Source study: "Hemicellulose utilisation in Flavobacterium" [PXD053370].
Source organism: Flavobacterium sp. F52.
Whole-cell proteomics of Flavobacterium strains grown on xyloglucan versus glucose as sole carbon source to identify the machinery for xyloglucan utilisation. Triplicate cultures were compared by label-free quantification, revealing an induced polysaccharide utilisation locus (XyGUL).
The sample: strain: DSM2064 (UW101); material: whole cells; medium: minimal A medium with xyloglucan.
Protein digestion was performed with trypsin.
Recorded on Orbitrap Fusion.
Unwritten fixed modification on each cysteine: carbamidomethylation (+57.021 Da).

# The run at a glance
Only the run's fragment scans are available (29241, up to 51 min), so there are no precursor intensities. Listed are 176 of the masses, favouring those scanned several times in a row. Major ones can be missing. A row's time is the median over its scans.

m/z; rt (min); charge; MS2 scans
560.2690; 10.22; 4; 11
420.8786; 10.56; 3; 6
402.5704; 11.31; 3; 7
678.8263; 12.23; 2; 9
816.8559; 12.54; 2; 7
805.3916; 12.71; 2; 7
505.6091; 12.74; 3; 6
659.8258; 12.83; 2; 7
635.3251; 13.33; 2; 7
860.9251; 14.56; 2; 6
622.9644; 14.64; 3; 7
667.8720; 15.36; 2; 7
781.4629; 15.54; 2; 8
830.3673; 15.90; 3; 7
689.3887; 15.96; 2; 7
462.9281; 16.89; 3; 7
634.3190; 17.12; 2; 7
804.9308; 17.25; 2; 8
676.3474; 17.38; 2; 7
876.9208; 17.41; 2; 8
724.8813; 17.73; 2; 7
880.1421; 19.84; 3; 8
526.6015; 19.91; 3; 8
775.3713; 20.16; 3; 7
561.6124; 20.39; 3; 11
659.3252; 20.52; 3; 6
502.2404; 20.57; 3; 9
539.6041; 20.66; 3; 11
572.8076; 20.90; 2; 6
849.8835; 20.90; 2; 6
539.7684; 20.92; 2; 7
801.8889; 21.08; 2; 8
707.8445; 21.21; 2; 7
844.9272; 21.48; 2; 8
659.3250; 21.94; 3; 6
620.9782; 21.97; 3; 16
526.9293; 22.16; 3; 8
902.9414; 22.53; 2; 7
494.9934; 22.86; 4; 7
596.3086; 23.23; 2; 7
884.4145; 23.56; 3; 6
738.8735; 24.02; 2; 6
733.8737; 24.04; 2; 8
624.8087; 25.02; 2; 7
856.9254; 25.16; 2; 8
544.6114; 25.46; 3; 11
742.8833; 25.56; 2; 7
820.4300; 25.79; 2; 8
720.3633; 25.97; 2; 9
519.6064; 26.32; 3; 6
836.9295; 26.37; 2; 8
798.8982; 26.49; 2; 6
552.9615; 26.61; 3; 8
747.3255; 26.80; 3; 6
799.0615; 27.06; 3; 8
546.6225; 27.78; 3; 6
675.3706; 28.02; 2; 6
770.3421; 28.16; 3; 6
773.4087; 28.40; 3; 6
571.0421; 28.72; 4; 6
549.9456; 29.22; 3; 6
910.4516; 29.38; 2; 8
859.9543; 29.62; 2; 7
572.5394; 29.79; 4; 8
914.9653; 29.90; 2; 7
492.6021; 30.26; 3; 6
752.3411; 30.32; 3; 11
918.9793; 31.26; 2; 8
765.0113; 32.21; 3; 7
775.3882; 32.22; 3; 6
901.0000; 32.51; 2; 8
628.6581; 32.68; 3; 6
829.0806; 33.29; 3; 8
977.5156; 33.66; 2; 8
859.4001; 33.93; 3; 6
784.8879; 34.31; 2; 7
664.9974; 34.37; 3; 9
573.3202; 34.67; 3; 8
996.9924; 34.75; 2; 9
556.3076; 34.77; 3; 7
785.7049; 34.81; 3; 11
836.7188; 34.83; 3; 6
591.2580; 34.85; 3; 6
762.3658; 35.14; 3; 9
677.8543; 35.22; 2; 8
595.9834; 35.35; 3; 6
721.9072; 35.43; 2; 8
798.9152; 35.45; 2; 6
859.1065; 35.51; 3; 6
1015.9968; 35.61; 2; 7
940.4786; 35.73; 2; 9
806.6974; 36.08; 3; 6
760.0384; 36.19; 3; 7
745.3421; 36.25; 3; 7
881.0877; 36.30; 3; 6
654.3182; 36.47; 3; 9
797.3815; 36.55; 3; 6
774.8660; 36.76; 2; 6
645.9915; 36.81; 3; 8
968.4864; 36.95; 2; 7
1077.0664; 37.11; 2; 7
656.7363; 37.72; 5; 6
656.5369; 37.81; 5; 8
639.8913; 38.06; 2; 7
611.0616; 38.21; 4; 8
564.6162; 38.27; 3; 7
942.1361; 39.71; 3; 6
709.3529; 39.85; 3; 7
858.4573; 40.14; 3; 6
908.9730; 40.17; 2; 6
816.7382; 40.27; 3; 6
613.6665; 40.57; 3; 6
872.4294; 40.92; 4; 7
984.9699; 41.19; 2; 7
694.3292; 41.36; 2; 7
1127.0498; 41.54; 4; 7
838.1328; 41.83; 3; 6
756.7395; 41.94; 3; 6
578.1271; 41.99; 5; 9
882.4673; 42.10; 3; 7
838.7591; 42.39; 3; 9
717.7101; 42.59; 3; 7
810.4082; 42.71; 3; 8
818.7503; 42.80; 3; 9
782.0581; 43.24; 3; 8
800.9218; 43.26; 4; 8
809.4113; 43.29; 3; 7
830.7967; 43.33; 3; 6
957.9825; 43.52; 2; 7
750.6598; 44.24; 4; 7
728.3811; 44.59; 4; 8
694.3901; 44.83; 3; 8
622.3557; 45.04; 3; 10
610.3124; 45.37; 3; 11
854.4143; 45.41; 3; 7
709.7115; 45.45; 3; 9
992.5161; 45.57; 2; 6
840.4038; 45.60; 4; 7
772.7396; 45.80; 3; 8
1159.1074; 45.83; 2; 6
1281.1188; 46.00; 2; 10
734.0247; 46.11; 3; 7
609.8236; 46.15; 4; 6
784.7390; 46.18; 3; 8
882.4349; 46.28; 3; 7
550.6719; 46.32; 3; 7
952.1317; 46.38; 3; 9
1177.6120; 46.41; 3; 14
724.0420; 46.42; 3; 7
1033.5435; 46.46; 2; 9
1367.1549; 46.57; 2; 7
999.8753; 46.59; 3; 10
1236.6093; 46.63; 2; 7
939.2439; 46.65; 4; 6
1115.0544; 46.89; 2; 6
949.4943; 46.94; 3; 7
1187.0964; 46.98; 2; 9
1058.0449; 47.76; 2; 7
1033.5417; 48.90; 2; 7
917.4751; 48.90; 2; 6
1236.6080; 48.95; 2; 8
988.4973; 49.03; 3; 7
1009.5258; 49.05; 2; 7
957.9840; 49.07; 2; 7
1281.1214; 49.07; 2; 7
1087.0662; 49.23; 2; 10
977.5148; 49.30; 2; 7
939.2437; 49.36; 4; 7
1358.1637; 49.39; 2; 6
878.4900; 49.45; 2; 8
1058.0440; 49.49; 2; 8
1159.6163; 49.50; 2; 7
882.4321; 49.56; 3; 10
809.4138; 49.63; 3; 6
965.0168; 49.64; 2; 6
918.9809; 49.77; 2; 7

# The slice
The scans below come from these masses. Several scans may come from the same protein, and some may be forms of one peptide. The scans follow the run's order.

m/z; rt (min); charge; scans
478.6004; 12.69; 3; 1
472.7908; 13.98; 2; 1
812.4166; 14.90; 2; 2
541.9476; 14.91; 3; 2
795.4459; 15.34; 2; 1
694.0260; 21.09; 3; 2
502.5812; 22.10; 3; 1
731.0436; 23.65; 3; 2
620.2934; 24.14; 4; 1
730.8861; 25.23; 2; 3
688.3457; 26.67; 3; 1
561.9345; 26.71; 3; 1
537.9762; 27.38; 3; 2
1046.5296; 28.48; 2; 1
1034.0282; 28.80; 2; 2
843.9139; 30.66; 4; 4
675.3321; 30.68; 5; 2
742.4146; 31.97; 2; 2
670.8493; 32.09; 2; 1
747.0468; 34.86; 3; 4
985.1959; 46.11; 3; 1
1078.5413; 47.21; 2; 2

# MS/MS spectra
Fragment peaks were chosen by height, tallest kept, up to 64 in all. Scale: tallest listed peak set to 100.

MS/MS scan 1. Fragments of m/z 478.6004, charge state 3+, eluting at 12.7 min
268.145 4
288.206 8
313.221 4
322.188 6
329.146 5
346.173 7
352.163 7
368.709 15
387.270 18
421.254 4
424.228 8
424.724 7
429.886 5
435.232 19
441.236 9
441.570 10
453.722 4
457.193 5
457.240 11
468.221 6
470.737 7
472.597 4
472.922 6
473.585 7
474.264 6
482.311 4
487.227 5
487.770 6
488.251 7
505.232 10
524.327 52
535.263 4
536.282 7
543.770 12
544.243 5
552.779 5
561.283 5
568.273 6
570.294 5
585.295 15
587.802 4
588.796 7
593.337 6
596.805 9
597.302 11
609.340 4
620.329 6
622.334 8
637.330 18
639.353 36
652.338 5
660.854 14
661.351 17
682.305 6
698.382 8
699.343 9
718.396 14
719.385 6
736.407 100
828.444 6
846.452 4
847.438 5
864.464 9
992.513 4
Assignments: 288.206 is y2 +LR, 387.270 is y3 +V, 524.327 is y4 +H, 639.353 is y5 +N[Deamidated], 736.407 is y6 +P, 368.709 is y6++, 864.464 is y7 +Q, 992.513 is y8 +Q, 561.283 is y9++ +E, 596.805 is y10++ +A, 660.854 is y11++ +K, 313.221 is b3 +IKA, 698.382 is b6 +EQQ, 622.334 is y5-NH3, 719.385 is y6-NH3, 847.438 is y7-NH3, 424.228 is y7-NH3++, 488.251 is y8-NH3++, 552.779 is y9-NH3++, 587.802 is y10-H2O++, 652.338 is y11-NH3++, 472.597 is p-H2O+++, 472.922 is p-NH3+++, 329.146 is int. AEQ, 352.163 is int. N[Deamidated]HV, 457.240 is int. KAEQ, 597.302 is y10++ isotope, 661.351 is y11++ isotope
Potential peptides:
* IKAEQQPN[Deamidated]HVLR: almost certain

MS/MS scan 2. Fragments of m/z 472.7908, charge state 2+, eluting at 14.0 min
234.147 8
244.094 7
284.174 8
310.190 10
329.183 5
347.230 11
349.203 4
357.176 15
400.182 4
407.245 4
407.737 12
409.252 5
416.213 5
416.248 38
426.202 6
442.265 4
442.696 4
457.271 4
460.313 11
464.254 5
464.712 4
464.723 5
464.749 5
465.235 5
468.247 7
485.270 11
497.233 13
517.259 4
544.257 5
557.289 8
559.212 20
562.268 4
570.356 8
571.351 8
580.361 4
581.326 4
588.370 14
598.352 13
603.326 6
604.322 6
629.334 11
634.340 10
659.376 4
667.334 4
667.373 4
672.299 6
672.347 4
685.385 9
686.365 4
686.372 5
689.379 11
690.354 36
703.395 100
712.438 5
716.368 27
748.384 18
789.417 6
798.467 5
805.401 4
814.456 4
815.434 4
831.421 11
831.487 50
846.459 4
Assignments: 234.147 is y2 +SK, 347.230 is y3 +L, 460.313 is y4 +I, 588.370 is y5 +Q, 703.395 is y6 +D, 831.487 is y7 +K, 416.248 is y7++, 485.270 is b4, 598.352 is b5 +I, 798.467 is b7 +LS, 570.356 is y5-H2O, 571.351 is y5-NH3, 685.385 is y6-H2O, 686.372 is y6-NH3, 814.456 is y7-NH3, 407.245 is y7-H2O++, 407.737 is y7-NH3++, 468.247 is b4-NH3, 581.326 is b5-NH3, 244.094 is int. DQ, 357.176 is int. DQI, 442.265 is int. QILS
Potential peptides:
* IKDQILSK: almost certain

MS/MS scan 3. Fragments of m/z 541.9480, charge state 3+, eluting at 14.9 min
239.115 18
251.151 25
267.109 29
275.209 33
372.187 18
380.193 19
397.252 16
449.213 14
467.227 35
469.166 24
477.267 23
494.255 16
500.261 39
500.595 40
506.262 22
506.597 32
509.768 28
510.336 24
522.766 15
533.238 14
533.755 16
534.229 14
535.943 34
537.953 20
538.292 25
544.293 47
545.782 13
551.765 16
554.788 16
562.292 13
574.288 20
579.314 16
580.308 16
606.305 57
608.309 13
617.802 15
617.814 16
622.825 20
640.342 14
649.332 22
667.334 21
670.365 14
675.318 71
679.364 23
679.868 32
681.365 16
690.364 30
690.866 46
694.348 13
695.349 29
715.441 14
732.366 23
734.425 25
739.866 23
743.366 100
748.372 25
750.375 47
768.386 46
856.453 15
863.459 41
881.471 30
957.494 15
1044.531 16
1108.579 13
Assignments: 275.209 is y2 +KK, 477.267 is y4 +SD, 606.305 is y5 +E, 743.366 is y6 +H, 372.187 is y6++, 856.453 is y7 +I, 957.494 is y8 +T, 1044.531 is y9 +S, 522.766 is y9++, 579.314 is y10++ +L, 622.825 is y11++ +S, 679.364 is y12++ +L, 267.109 is b2 +HE, 380.193 is b3 +L, 467.227 is b4 +S, 580.308 is b5 +L, 667.334 is b6 +S, 768.386 is b7 +T, 881.471 is b8 +I, 509.768 is b9++ +H, 574.288 is b10++ +E, 617.802 is b11++ +S, 675.318 is b12++ +D, 670.365 is y12-H2O++, 449.213 is b4-H2O, 562.292 is b5-H2O, 649.332 is b6-H2O, 750.375 is b7-H2O, 863.459 is b8-H2O, 239.115 is a2, 535.943 is p-H2O+++, 251.151 is int. IH, 469.166 is int. HESD, 679.868 is y12++ isotope
Potential peptides:
* HELSLSTIHESDKK: almost certain

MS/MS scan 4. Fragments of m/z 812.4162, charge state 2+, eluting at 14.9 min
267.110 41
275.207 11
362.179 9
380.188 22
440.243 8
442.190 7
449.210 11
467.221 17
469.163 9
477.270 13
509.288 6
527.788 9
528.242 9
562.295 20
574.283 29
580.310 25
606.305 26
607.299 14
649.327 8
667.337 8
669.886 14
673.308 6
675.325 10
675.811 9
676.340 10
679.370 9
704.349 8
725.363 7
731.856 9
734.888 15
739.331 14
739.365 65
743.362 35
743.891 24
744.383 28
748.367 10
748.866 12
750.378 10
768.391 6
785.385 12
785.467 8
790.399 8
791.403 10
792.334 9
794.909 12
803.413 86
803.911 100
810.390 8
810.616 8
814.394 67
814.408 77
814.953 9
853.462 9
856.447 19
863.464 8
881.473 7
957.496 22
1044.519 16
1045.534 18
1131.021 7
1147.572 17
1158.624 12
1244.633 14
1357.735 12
Same neutral mass as scan 3, in a different charge state and at about the same time. Recurring here: scan 3's y2, y4, y5, y6, y7, y8, y9 and y12++.
Assignments: 275.207 is y2 +KK, 477.270 is y4 +SD, 606.305 is y5 +E, 743.362 is y6 +H, 856.447 is y7 +I, 957.496 is y8 +T, 1044.519 is y9 +S, 1244.633 is y11 +SL, 1357.735 is y12 +L, 679.370 is y12++, 743.891 is y13++ +E, 267.110 is b2 +HE, 380.188 is b3 +L, 467.221 is b4 +S, 580.310 is b5 +L, 667.337 is b6 +S, 768.391 is b7 +T, 881.473 is b8 +I, 1147.572 is b10 +HE, 574.283 is b10++, 675.325 is b12++ +SD, 739.365 is b13++ +K, 725.363 is y6-H2O, 734.888 is y13-H2O++, 362.179 is b3-H2O, 449.210 is b4-H2O, 562.295 is b5-H2O, 649.327 is b6-H2O, 750.378 is b7-H2O, 863.464 is b8-H2O, 803.413 is p-H2O++, 803.911 is p-NH3++, 469.163 is int. HESD
Potential peptides:
* HELSLSTIHESDKK: almost certain

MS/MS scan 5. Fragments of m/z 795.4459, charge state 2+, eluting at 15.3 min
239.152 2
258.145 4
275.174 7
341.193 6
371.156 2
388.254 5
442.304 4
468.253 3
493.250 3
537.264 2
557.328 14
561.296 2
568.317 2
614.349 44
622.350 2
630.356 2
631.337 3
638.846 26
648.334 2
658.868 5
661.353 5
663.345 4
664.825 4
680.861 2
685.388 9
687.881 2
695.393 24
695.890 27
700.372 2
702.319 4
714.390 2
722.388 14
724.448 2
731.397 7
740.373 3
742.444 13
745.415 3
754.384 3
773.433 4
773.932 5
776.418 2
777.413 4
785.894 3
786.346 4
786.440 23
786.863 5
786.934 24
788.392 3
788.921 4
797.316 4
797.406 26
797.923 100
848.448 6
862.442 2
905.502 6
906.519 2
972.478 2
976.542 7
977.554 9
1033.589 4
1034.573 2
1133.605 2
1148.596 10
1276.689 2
Assignments: 275.174 is y2 +QK, 848.448 is y7, 976.542 is y8 +K, 1148.596 is y10 +GD, 631.337 is y11++ +I, 695.393 is y12++ +K, 442.304 is b4, 614.349 is b6 +GD, 742.444 is b7 +K, 722.388 is b13++, 258.145 is y2-NH3, 724.448 is b7-H2O, 786.440 is p-H2O++, 786.934 is p-NH3++, 695.890 is y12++ isotope, 977.554 is y8 isotope
Potential peptides:
* TVKIGDKEYPIAQK: more likely than not
* TVKIGDKYEPIAQK: less likely

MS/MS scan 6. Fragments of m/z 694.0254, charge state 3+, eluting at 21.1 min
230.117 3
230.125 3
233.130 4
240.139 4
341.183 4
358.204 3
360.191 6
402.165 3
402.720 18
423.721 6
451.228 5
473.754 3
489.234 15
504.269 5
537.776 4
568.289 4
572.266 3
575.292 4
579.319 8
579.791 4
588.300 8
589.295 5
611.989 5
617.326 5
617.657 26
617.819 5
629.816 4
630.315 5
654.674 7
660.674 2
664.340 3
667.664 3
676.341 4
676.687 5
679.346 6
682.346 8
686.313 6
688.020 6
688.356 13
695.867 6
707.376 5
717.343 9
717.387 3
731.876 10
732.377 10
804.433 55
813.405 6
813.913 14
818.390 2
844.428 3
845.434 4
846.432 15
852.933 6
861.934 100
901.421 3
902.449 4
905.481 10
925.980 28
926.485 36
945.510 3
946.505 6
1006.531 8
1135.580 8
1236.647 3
Assignments: 451.228 is y3 +FER, 579.319 is y4 +K, 707.376 is y5 +Q, 804.433 is y6 +P, 402.720 is y6++, 905.481 is y7 +T, 1006.531 is y8 +T, 1135.580 is y9 +E, 568.289 is y9++, 617.819 is y10++ +V, 682.346 is y11++ +E, 731.876 is y12++ +V, 813.405 is y13++ +Y, 861.934 is y14++ +P, 925.980 is y15++ +K, 617.657 is y15+++, 230.117 is b2 +TQ, 358.204 is b3 +K, 717.387 is b6 +PYV, 846.432 is b7 +E, 423.721 is b7++, 945.510 is b8 +V, 537.776 is b9++ +E, 588.300 is b10++ +T, 852.933 is y14-H2O++, 341.183 is b3-NH3, 579.791 is b10-NH3++, 629.816 is b11-H2O++, 630.315 is b11-NH3++, 688.020 is p-H2O+++, 688.356 is p-NH3+++, 360.191 is int. PYV, 489.234 is int. PYVE, 717.343 is int. PYVEVE, 732.377 is y12++ isotope, 926.485 is y15++ isotope
Potential peptides:
* TQKPYVEVETTPQKFER: almost certain

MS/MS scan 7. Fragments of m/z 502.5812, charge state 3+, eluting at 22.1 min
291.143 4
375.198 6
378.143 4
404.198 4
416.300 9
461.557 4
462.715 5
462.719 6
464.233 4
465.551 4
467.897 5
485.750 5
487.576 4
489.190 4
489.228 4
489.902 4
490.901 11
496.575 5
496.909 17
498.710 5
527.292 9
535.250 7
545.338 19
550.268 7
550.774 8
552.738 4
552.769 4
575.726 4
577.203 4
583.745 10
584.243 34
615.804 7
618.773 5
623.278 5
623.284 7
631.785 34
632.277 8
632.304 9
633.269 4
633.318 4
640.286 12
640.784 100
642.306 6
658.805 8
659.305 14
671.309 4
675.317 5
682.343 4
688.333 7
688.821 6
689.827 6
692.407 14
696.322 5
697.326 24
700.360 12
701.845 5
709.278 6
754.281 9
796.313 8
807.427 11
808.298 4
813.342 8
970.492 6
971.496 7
Assignments: no ion series assigned
Potential peptides: unknown

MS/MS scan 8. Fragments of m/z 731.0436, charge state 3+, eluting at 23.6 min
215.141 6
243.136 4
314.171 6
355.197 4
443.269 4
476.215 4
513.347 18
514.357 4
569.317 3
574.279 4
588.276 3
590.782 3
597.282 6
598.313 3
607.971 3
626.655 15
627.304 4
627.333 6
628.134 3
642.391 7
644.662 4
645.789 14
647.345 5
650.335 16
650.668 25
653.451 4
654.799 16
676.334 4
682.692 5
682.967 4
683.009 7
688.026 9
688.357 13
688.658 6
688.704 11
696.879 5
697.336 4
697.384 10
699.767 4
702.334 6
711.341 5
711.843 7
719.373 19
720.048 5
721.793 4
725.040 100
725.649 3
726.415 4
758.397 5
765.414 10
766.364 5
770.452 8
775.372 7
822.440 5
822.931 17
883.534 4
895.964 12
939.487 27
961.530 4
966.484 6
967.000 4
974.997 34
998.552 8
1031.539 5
Assignments: 513.347 is y4, 642.391 is y5 +E, 770.452 is y6 +Q, 883.534 is y7 +L, 998.552 is y8 +D, 647.345 is y11++ +ASH, 696.879 is y12++ +V, 765.414 is y13++ +H, 822.440 is y14++ +N, 895.964 is y15++ +F, 939.487 is y16++ +S, 626.655 is y16+++, 974.997 is y17++ +A, 650.335 is y17+++, 1031.539 is y18++ +L, 688.026 is y18+++, 243.136 is b2 +EL, 314.171 is b3 +A, 597.282 is b11++, 654.799 is b12++ +D, 711.341 is b13++ +L, 775.372 is b14++ +Q, 688.357 is y12-NH3++, 966.484 is y17-NH3++, 588.276 is b11-H2O++, 645.789 is b12-H2O++, 702.334 is b13-H2O++, 766.364 is b14-H2O++, 215.141 is a2, 725.040 is p-H2O+++, 650.668 is y17+++ isotope, 711.843 is b13++ isotope
Potential peptides:
* ELASFNHVASHDLQEPLRK: almost certain

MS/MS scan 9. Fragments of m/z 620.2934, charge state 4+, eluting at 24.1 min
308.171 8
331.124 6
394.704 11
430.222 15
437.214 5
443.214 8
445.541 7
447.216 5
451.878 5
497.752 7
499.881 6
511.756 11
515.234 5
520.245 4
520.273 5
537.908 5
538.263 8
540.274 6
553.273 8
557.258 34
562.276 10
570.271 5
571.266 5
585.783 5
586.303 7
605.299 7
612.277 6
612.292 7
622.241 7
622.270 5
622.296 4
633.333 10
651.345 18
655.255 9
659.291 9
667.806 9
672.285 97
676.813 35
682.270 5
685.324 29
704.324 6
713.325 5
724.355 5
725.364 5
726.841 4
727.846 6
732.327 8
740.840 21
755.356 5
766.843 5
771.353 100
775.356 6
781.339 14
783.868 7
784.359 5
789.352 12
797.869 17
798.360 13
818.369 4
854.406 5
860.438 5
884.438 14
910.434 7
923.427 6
Assignments: 443.214 is y3 +MHR, 557.258 is y4 +N, 672.285 is y5 +D, 771.353 is y6 +V, 884.438 is y7 +L, 308.171 is b3 +GHL, 437.214 is b4 +E, 538.263 is b5 +T, 651.345 is b6 +I, 394.704 is b7++ +H, 430.222 is b8++ +A, 511.756 is b9++ +Y, 562.276 is b10++ +T, 676.813 is b12++ +ND, 740.840 is b13++ +Q, 797.869 is b14++ +N, 854.406 is b15++ +L, 655.255 is y5-NH3, 612.277 is y10-H2O++, 520.245 is b5-H2O, 633.333 is b6-H2O, 553.273 is b10-H2O++, 667.806 is b12-H2O++, 732.327 is b13-NH3++, 789.352 is b14-NH3++, 331.124 is int. TND
Potential peptides:
* GHLETIHAYTNDQNLVDNMHR: almost certain

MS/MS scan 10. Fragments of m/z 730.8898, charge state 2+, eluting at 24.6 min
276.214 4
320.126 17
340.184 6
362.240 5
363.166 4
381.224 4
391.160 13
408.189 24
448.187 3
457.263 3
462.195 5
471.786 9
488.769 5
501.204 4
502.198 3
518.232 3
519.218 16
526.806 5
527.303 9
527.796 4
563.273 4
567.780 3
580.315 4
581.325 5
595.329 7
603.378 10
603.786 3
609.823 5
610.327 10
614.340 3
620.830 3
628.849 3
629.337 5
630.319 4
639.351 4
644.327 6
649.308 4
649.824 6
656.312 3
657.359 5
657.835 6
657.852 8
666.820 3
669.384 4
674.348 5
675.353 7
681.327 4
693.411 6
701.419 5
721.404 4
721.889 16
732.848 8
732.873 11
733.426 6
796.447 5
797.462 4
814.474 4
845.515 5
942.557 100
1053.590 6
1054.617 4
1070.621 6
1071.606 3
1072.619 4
Assignments: 362.240 is y3 +SKK, 603.378 is y5 +QL, 845.515 is y7 +LE, 942.557 is y8 +P, 471.786 is y8++, 1070.621 is y9 +Q, 628.849 is y11++ +DA, 657.359 is y12++ +G, 320.126 is b3 +FGD, 391.160 is b4 +A, 519.218 is b5 +Q, 657.835 is b12++, 1053.590 is y9-NH3, 526.806 is y9-H2O++, 527.303 is y9-NH3++, 501.204 is b5-H2O, 502.198 is b5-NH3, 363.166 is a4, 721.889 is p-H2O++
Potential peptides:
* FGDAQPLEQLSKK: almost certain

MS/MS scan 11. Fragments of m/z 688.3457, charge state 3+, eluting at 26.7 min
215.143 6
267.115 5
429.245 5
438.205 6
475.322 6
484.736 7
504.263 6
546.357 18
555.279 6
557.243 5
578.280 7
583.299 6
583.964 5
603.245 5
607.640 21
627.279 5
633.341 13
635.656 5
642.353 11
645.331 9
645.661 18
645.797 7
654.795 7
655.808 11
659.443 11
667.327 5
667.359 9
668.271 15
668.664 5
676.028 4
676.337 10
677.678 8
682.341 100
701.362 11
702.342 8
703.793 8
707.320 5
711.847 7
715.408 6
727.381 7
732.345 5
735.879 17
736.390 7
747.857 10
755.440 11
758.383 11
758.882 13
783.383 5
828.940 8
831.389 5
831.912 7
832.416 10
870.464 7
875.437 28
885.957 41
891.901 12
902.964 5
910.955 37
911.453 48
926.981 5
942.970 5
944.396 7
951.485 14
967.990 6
Against scan 8, this peptide measures about 128.09 Da lighter. Shared peaks include scan 8's b12++. Shifted by that mass, divided by the ion's charge: that scan's y6 to 642.353 (y5 here), y7 to 755.440 (y6 here), y8 to 870.464 (y7 here), y11++ to 583.299 (y10++ here), y13++ to 701.362 (y12++ here).
Assignments: 642.353 is y5, 755.440 is y6 +L, 870.464 is y7 +D, 504.263 is y8++ +H, 583.299 is y10++ +AS, 701.362 is y12++ +HV, 758.383 is y13++ +N, 831.912 is y14++ +F, 875.437 is y15++ +S, 910.955 is y16++ +A, 607.640 is y16+++, 645.331 is y17+++ +L, 654.795 is b12++, 645.797 is b12-H2O++, 702.342 is b13-H2O++, 831.389 is b15-NH3++, 682.341 is p-H2O+++, 645.661 is y17+++ isotope, 758.882 is y13++ isotope, 832.416 is y14++ isotope, 911.453 is y16++ isotope
Potential peptides:
* ELASFNHVASHDLQEPLR: almost certain

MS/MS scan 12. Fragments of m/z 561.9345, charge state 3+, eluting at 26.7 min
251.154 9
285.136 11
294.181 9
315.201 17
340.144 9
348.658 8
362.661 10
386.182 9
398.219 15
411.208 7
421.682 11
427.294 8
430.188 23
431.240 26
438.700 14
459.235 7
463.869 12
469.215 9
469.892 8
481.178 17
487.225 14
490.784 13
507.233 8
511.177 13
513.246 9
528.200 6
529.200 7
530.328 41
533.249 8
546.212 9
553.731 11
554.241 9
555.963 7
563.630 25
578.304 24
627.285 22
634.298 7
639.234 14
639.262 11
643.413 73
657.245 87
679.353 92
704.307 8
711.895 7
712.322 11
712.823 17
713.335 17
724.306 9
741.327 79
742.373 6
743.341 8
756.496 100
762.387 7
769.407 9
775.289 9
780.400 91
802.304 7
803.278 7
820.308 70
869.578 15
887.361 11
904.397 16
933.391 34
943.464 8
Assignments: 294.181 is y2 +FK, 431.240 is y3 +H, 578.304 is y4 +F, 679.353 is y5 +T, 780.400 is y6 +T, 943.464 is y7 +Y, 712.322 is y11++, 398.219 is b3 +FLH, 513.246 is b4 +D, 627.285 is b5 +N, 741.327 is b6 +N, 904.397 is b7 +Y, 762.387 is y6-H2O, 724.306 is b6-NH3, 362.661 is b6-NH3++, 887.361 is b7-NH3, 713.335 is a6, 386.182 is int. TFH, 481.178 is int. HDNN, 533.249 is int. TFHF, 712.823 is y11++ isotope
Potential peptides:
* FLHDNNYTTFHFK: almost certain

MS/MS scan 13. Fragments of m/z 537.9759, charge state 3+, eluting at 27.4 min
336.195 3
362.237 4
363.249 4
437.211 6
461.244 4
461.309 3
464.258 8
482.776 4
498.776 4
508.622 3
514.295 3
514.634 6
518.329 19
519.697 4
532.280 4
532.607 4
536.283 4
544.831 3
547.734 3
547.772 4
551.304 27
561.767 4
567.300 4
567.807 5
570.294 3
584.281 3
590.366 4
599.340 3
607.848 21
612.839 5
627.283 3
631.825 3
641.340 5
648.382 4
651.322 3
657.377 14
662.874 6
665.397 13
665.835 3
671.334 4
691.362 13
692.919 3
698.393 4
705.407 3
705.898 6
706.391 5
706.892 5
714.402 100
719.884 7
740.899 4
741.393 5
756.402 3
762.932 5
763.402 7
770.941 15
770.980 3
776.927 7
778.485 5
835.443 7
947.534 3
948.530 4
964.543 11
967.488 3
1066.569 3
Assignments: 362.237 is y3 +SKK, 461.309 is y4 +V, 518.329 is y5 +G, 665.397 is y6 +F, 778.485 is y7 +I, 964.543 is y9 +GE, 482.776 is y9++, 551.304 is y10++ +H, 607.848 is y11++ +I, 657.377 is y12++ +V, 714.402 is y13++ +N, 770.941 is y14++ +L, 648.382 is b6, 705.407 is b7 +G, 947.534 is b9 +EI, 599.340 is y11-NH3++, 705.898 is y13-NH3++, 567.300 is b11-H2O++, 567.807 is b11-NH3++, 437.211 is int. IHGE, 464.258 is int. NVIH, 948.530 is b9 isotope
Potential peptides:
* ALNVIHGEIFGVSKK: almost certain

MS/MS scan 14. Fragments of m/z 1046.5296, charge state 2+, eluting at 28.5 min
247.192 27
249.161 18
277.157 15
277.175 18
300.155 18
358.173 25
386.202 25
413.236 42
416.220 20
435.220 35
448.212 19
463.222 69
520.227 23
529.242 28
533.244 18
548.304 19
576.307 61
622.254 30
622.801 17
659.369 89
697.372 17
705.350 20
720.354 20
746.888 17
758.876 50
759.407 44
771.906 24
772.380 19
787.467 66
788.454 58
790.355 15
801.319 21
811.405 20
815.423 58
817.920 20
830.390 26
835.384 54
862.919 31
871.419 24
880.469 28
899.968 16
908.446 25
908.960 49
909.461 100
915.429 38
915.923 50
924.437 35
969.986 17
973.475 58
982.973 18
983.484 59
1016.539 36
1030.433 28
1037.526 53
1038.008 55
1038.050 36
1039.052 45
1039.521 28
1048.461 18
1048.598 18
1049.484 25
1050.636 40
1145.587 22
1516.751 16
Assignments: 659.369 is y6, 787.467 is y7 +K, 1016.539 is y9 +ND, 1516.751 is y14, 758.876 is y14++, 815.423 is y15++ +L, 908.446 is y17++ +GE, 277.157 is b2 +YI, 463.222 is b4 +GE, 576.307 is b5 +L, 720.354 is b7 +SG, 835.384 is b8 +D, 973.475 is b18++, 871.419 is y16-NH3++, 915.429 is b17-NH3++, 249.161 is a2, 435.220 is a4, 548.304 is a5, 1037.526 is p-H2O++, 1038.008 is p-NH3++, 300.155 is int. IGE, 358.173 is int. NDK, 413.236 is int. IGEL, 915.923 is b17-NH3++ isotope
Potential peptides:
* YIGELSGDLQNDKGNLEVK: almost certain

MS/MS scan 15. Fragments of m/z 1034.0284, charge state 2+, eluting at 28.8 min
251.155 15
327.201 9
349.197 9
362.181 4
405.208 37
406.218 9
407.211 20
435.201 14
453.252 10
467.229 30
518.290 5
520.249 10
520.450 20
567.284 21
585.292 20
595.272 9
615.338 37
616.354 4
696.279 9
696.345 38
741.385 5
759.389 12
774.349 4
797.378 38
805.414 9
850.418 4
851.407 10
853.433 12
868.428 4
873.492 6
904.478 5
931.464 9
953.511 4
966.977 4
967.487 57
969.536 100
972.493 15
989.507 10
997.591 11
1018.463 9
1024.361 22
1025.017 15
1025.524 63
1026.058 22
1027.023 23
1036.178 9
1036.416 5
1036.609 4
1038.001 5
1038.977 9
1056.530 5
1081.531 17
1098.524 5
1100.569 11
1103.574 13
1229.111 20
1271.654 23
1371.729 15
Assignments: 405.208 is y4, 518.290 is y5 +I, 615.338 is y6 +P, 759.389 is y8 +GS, 969.536 is y10 +PL, 1100.569 is y11 +M, 1371.729 is y14 +TAV, 251.155 is b2 +HL, 467.229 is b4 +ES, 595.272 is b6 +AG, 797.378 is b8 +TT, 868.428 is b9 +A, 967.487 is b10 +V, 1098.524 is b11 +M, 741.385 is y8-H2O, 362.181 is b3-H2O, 520.249 is b5-H2O, 850.418 is b9-H2O, 567.284 is a6, 1025.017 is p-H2O++, 1025.524 is p-NH3++
Potential peptides:
* HLESAGTTAVMPLGSPIGSNK: almost certain

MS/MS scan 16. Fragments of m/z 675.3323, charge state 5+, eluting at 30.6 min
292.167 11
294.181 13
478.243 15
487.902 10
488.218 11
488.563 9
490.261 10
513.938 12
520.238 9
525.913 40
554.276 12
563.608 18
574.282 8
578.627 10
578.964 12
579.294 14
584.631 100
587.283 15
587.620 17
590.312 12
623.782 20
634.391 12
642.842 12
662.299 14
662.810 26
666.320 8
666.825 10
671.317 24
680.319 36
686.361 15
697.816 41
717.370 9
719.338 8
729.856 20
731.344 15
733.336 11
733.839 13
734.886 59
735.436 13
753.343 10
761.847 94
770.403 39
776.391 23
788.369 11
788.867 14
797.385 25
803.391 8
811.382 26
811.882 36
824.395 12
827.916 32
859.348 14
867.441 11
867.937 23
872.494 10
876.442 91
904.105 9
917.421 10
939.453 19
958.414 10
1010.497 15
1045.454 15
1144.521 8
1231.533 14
Assignments: 294.181 is y2 +FK, 634.391 is y6, 735.436 is y7 +T, 872.494 is y8 +H, 642.842 is y11++ +HFQ, 686.361 is y12++ +S, 734.886 is y13++ +P, 490.261 is y13+++, 770.403 is y14++ +A, 513.938 is y14+++, 827.916 is y15++ +D, 876.442 is y16++ +P, 584.631 is y16+++, 292.167 is b2 +YK, 478.243 is b3 +W, 662.299 is b11++, 697.816 is b12++ +A, 733.336 is b13++ +A, 761.847 is b14++ +G, 811.382 is b15++ +V, 917.421 is b17++ +PD, 867.441 is y16-H2O++, 867.937 is y16-NH3++, 733.839 is b13++ isotope, 811.882 is b15++ isotope
Potential peptides:
* YKWSVSGDREDAAGVPDAPSHFQHTAGLVFK: almost certain
Further peaks fit a co-eluting peptide: INHDYIERPGEHNLAYWENSLK/4 at m/z 675.33, with 590.312 is y5, 776.391 is y6, 939.453 is y7, 1010.497 is y8

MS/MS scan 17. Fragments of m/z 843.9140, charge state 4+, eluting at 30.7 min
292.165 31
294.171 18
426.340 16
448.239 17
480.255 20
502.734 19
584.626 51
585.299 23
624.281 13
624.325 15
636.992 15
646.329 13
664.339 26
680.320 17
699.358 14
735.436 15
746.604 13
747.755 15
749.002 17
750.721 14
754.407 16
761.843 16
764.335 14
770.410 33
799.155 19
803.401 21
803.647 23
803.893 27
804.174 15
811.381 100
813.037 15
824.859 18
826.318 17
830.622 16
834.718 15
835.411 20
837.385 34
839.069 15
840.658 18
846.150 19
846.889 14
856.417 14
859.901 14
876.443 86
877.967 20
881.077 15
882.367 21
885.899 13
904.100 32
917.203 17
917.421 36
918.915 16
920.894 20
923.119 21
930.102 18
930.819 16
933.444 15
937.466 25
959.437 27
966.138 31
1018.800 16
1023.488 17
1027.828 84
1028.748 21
The same neutral mass as scan 16, in a different charge state and at about the same time. Recurring here: scan 16's b2, b14++, b15++, b17++, y7, y14++, y16++ and y16+++.
Assignments: 735.436 is y7, 770.410 is y14++, 876.443 is y16++ +PD, 584.626 is y16+++, 1027.828 is y29+++, 292.165 is b2 +YK, 664.339 is b5 +WSV, 761.843 is b14++, 811.381 is b15++ +V, 859.901 is b16++ +P, 917.421 is b17++ +D, 646.329 is b5-H2O
Potential peptides:
* YKWSVSGDREDAAGVPDAPSHFQHTAGLVFK: about even

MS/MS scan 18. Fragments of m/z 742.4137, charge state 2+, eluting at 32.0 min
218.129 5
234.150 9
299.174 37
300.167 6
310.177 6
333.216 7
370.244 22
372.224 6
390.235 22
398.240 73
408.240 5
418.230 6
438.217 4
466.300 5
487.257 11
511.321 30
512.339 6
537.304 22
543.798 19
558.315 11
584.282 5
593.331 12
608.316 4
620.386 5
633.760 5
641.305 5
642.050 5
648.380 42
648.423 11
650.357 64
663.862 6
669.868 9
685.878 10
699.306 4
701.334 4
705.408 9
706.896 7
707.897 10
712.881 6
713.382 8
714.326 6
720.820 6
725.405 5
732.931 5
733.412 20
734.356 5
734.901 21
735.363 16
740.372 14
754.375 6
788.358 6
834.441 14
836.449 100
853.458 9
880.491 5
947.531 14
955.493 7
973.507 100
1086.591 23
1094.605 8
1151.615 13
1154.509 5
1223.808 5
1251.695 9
Against scan 13, the neutral mass is about 128.09 Da lighter. Shared peaks include scan 13's b6, b7 and b9. Shifted by that mass, divided by the ion's charge: scan 13's y4 to 333.216 (y3 here), y5 to 390.235 (y4 here), y6 to 537.304 (y5 here), y9 to 836.449 (y8 here), y10++ to 487.257 (y9++ here).
Assignments: 333.216 is y3 +VSK, 390.235 is y4 +G, 537.304 is y5 +F, 836.449 is y8 +GEI, 973.507 is y9 +H, 487.257 is y9++, 1086.591 is y10 +I, 543.798 is y10++, 593.331 is y11++ +V, 650.357 is y12++ +N, 706.896 is y13++ +L, 299.174 is b3 +ALN, 398.240 is b4 +V, 511.321 is b5 +I, 648.380 is b6 +H, 705.408 is b7 +G, 834.441 is b8 +E, 947.531 is b9 +I, 1094.605 is b10 +F, 1151.615 is b11 +G, 372.224 is y4-H2O, 955.493 is y9-H2O, 370.244 is a4, 620.386 is a6, 733.412 is p-H2O++
Potential peptides:
* ALNVIHGEIFGVSK: almost certain

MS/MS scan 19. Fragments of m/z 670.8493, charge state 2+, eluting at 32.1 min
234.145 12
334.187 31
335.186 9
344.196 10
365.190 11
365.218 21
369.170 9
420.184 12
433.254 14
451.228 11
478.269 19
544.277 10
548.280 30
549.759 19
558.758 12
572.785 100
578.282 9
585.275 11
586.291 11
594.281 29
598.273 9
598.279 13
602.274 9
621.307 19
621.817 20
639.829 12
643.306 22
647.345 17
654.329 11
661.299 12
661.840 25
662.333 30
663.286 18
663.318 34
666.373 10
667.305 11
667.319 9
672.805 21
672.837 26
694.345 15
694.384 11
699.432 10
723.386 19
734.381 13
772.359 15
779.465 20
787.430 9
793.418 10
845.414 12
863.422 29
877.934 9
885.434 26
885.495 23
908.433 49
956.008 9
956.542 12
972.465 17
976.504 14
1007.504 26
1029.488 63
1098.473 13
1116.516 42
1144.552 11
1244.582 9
Assignments: 234.145 is y2 +SK, 365.190 is y3 +M, 478.269 is y4 +I, 694.345 is y6 +SE, 793.418 is y7 +V, 908.433 is y8 +D, 1007.504 is y9 +V, 1144.552 is y10 +H, 572.785 is y10++, 334.187 is b3 +[Delta:H(2)C(2)]-VAH, 433.254 is b4 +V, 548.280 is b5 +D, 647.345 is b6 +V, 734.381 is b7 +S, 863.422 is b8 +E, 976.504 is b9 +I, 845.414 is b8-H2O, 661.840 is p-H2O++, 662.333 is p-NH3++, 451.228 is int. HVDV
Potential peptides:
* [Delta:H(2)C(2)]-VAHVDVSEIMSK: more likely than not

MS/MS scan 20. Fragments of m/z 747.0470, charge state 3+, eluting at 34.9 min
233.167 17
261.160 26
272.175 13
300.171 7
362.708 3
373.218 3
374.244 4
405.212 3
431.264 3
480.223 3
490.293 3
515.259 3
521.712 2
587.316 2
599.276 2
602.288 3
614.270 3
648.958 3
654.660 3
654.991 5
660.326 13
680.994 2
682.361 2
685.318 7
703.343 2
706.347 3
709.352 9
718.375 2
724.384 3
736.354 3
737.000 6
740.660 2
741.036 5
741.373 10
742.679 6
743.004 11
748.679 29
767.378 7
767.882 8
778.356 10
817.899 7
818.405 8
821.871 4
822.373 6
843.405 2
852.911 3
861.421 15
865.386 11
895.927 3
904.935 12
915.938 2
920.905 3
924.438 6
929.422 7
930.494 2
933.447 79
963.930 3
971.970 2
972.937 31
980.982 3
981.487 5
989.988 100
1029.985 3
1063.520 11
Assignments: 490.293 is y4, 767.378 is y13++, 817.899 is y14++ +T, 861.421 is y15++ +S, 904.935 is y16++ +S, 933.447 is y17++ +G, 989.988 is y18++ +L, 660.326 is y18+++, 1063.520 is y19++ +F, 709.352 is y19+++, 261.160 is b2 +IF, 374.244 is b3 +L, 431.264 is b4 +G, 852.911 is y15-NH3++, 895.927 is y16-H2O++, 924.438 is y17-H2O++, 980.982 is y18-H2O++, 981.487 is y18-NH3++, 587.316 is b6-H2O, 233.167 is a2, 741.036 is p-H2O+++, 741.373 is p-NH3+++, 405.212 is int. FLGS, 767.882 is y13++ isotope, 818.405 is y14++ isotope
Potential peptides:
* IFLGSSTGNMLVDREETLEK: highly likely

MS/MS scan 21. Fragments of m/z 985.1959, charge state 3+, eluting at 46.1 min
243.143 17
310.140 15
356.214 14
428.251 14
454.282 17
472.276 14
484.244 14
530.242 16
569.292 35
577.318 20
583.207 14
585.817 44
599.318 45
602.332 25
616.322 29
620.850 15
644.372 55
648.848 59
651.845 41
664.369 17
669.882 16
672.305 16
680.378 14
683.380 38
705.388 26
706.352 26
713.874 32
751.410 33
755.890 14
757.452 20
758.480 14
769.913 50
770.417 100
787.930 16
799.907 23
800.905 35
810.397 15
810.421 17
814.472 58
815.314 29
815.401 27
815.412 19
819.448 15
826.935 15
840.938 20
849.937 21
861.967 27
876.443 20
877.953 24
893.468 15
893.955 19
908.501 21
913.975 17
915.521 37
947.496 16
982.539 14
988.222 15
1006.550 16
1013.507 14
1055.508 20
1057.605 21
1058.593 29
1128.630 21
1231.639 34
Assignments: 644.372 is y6, 757.452 is y7 +L, 814.472 is y8 +G, 915.521 is y9 +T, 1057.605 is y11 +AA, 1128.630 is y12 +A, 913.975 is y19++, 569.292 is b6, 810.421 is b9 +IGA, 669.882 is y15-NH3++, 664.369 is b7-H2O
Potential peptides:
* VGDSPIIGAGLFLDNEVGAAAATGLGEAVIR: highly likely

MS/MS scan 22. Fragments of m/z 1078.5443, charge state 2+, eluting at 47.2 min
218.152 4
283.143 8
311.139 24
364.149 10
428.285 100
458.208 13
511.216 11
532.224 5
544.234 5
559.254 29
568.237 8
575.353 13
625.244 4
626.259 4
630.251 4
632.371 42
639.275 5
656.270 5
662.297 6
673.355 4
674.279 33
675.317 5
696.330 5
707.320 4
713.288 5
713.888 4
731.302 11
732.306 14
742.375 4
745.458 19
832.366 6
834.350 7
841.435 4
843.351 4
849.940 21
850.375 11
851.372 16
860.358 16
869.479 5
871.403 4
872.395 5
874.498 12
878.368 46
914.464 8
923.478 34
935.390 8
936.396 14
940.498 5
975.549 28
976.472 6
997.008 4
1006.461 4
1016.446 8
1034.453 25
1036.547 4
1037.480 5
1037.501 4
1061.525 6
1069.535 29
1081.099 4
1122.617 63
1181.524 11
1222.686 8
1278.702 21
Assignments: 218.152 is y2 +AK, 428.285 is y4 +PI, 575.353 is y5 +F, 632.371 is y6 +G, 745.458 is y7 +L, 874.498 is y8 +E, 975.549 is y9 +T, 1122.617 is y10 +F, 1278.702 is y12 +GV, 849.940 is y16++, 923.478 is y17++ +F, 997.008 is y18++ +F, 311.139 is b2 +YF, 458.208 is b3 +F, 559.254 is b4 +T, 674.279 is b5 +D, 731.302 is b6 +G, 878.368 is b7 +F, 935.390 is b8 +G, 1034.453 is b9 +V, 1181.524 is b10 +F, 914.464 is y17-H2O++, 656.270 is b5-H2O, 713.288 is b6-H2O, 860.358 is b7-H2O, 1016.446 is b9-H2O, 283.143 is a2, 850.375 is a7, 1006.461 is a9, 1069.535 is p-H2O++, 364.149 is int. FTD, 511.216 is int. FFTD
Potential peptides:
* YFFTDGFGVFTELGFPIAK: about even
* YFFTDGFGVFTEIGFPIAK: less likely

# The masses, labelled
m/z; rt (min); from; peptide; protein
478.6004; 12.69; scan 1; IKAEQQPN[Deamidated]HVLR; Aspartate kinase (A0ABY0L842)
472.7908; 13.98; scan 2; IKDQILSK; Aspartate kinase (A0ABY0L842)
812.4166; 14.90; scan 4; HELSLSTIHESDKK; -
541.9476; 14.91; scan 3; HELSLSTIHESDKK; -
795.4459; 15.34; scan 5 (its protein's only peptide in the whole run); TVKIGDKEYPIAQK (uncertain); MFS transporter, NNP family, nitrate/nitrite transporter (A0ABY0LT16), if the peptide is right (rests on one peptide)
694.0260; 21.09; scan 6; TQKPYVEVETTPQKFER; -
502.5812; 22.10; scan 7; unknown; -
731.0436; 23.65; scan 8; ELASFNHVASHDLQEPLRK; histidine kinase (A0AAC9CXA0)
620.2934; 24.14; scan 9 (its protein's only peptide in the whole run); GHLETIHAYTNDQNLVDNMHR; Glyceraldehyde-3-phosphate dehydrogenase (A0AAC9D326) (rests on one peptide)
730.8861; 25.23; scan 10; FGDAQPLEQLSKK; Aspartate kinase (A0ABY0L842)
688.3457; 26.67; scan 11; ELASFNHVASHDLQEPLR; histidine kinase (A0AAC9CXA0)
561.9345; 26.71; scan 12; FLHDNNYTTFHFK; -
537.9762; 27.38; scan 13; ALNVIHGEIFGVSKK; Aspartate kinase (A0ABY0L842)
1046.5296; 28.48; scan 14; YIGELSGDLQNDKGNLEVK; Aspartate kinase (A0ABY0L842)
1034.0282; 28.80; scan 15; HLESAGTTAVMPLGSPIGSNK; -
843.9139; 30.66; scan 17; YKWSVSGDREDAAGVPDAPSHFQHTAGLVFK (uncertain); -
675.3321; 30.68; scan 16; YKWSVSGDREDAAGVPDAPSHFQHTAGLVFK; -
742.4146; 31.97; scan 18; ALNVIHGEIFGVSK; Aspartate kinase (A0ABY0L842)
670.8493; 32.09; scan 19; [Delta:H(2)C(2)]-VAHVDVSEIMSK (uncertain); Periplasmic chaperone for outer membrane proteins Skp (A0ABY0M591), if the peptide is right
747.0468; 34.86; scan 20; IFLGSSTGNMLVDREETLEK; -
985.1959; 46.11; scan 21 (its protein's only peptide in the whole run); VGDSPIIGAGLFLDNEVGAAAATGLGEAVIR; N(4)-(Beta-N-acetylglucosaminyl)-L-asparaginase (A0A444VYZ9) (rests on one peptide)
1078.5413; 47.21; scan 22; YFFTDGFGVFTELGFPIAK (I or L uncertain); Outer membrane protein beta-barrel domain-containing protein (A0ABY0LDC4)

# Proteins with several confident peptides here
- Scans 1, 2, 10, 13, 14 and 18: 6 peptides of Aspartate kinase (SAMN02927916_0438, A0ABY0L842, Flavobacterium anhuiense). These scans cover residues 105-112, 147-159, 434-448 and 715-745 of its 804 residues.
- Scans 8 and 11: 2 peptides of histidine kinase (cph1_1, A0AAC9CXA0, Flavobacterium anhuiense). These scans cover residues 362-380 of its 595 residues.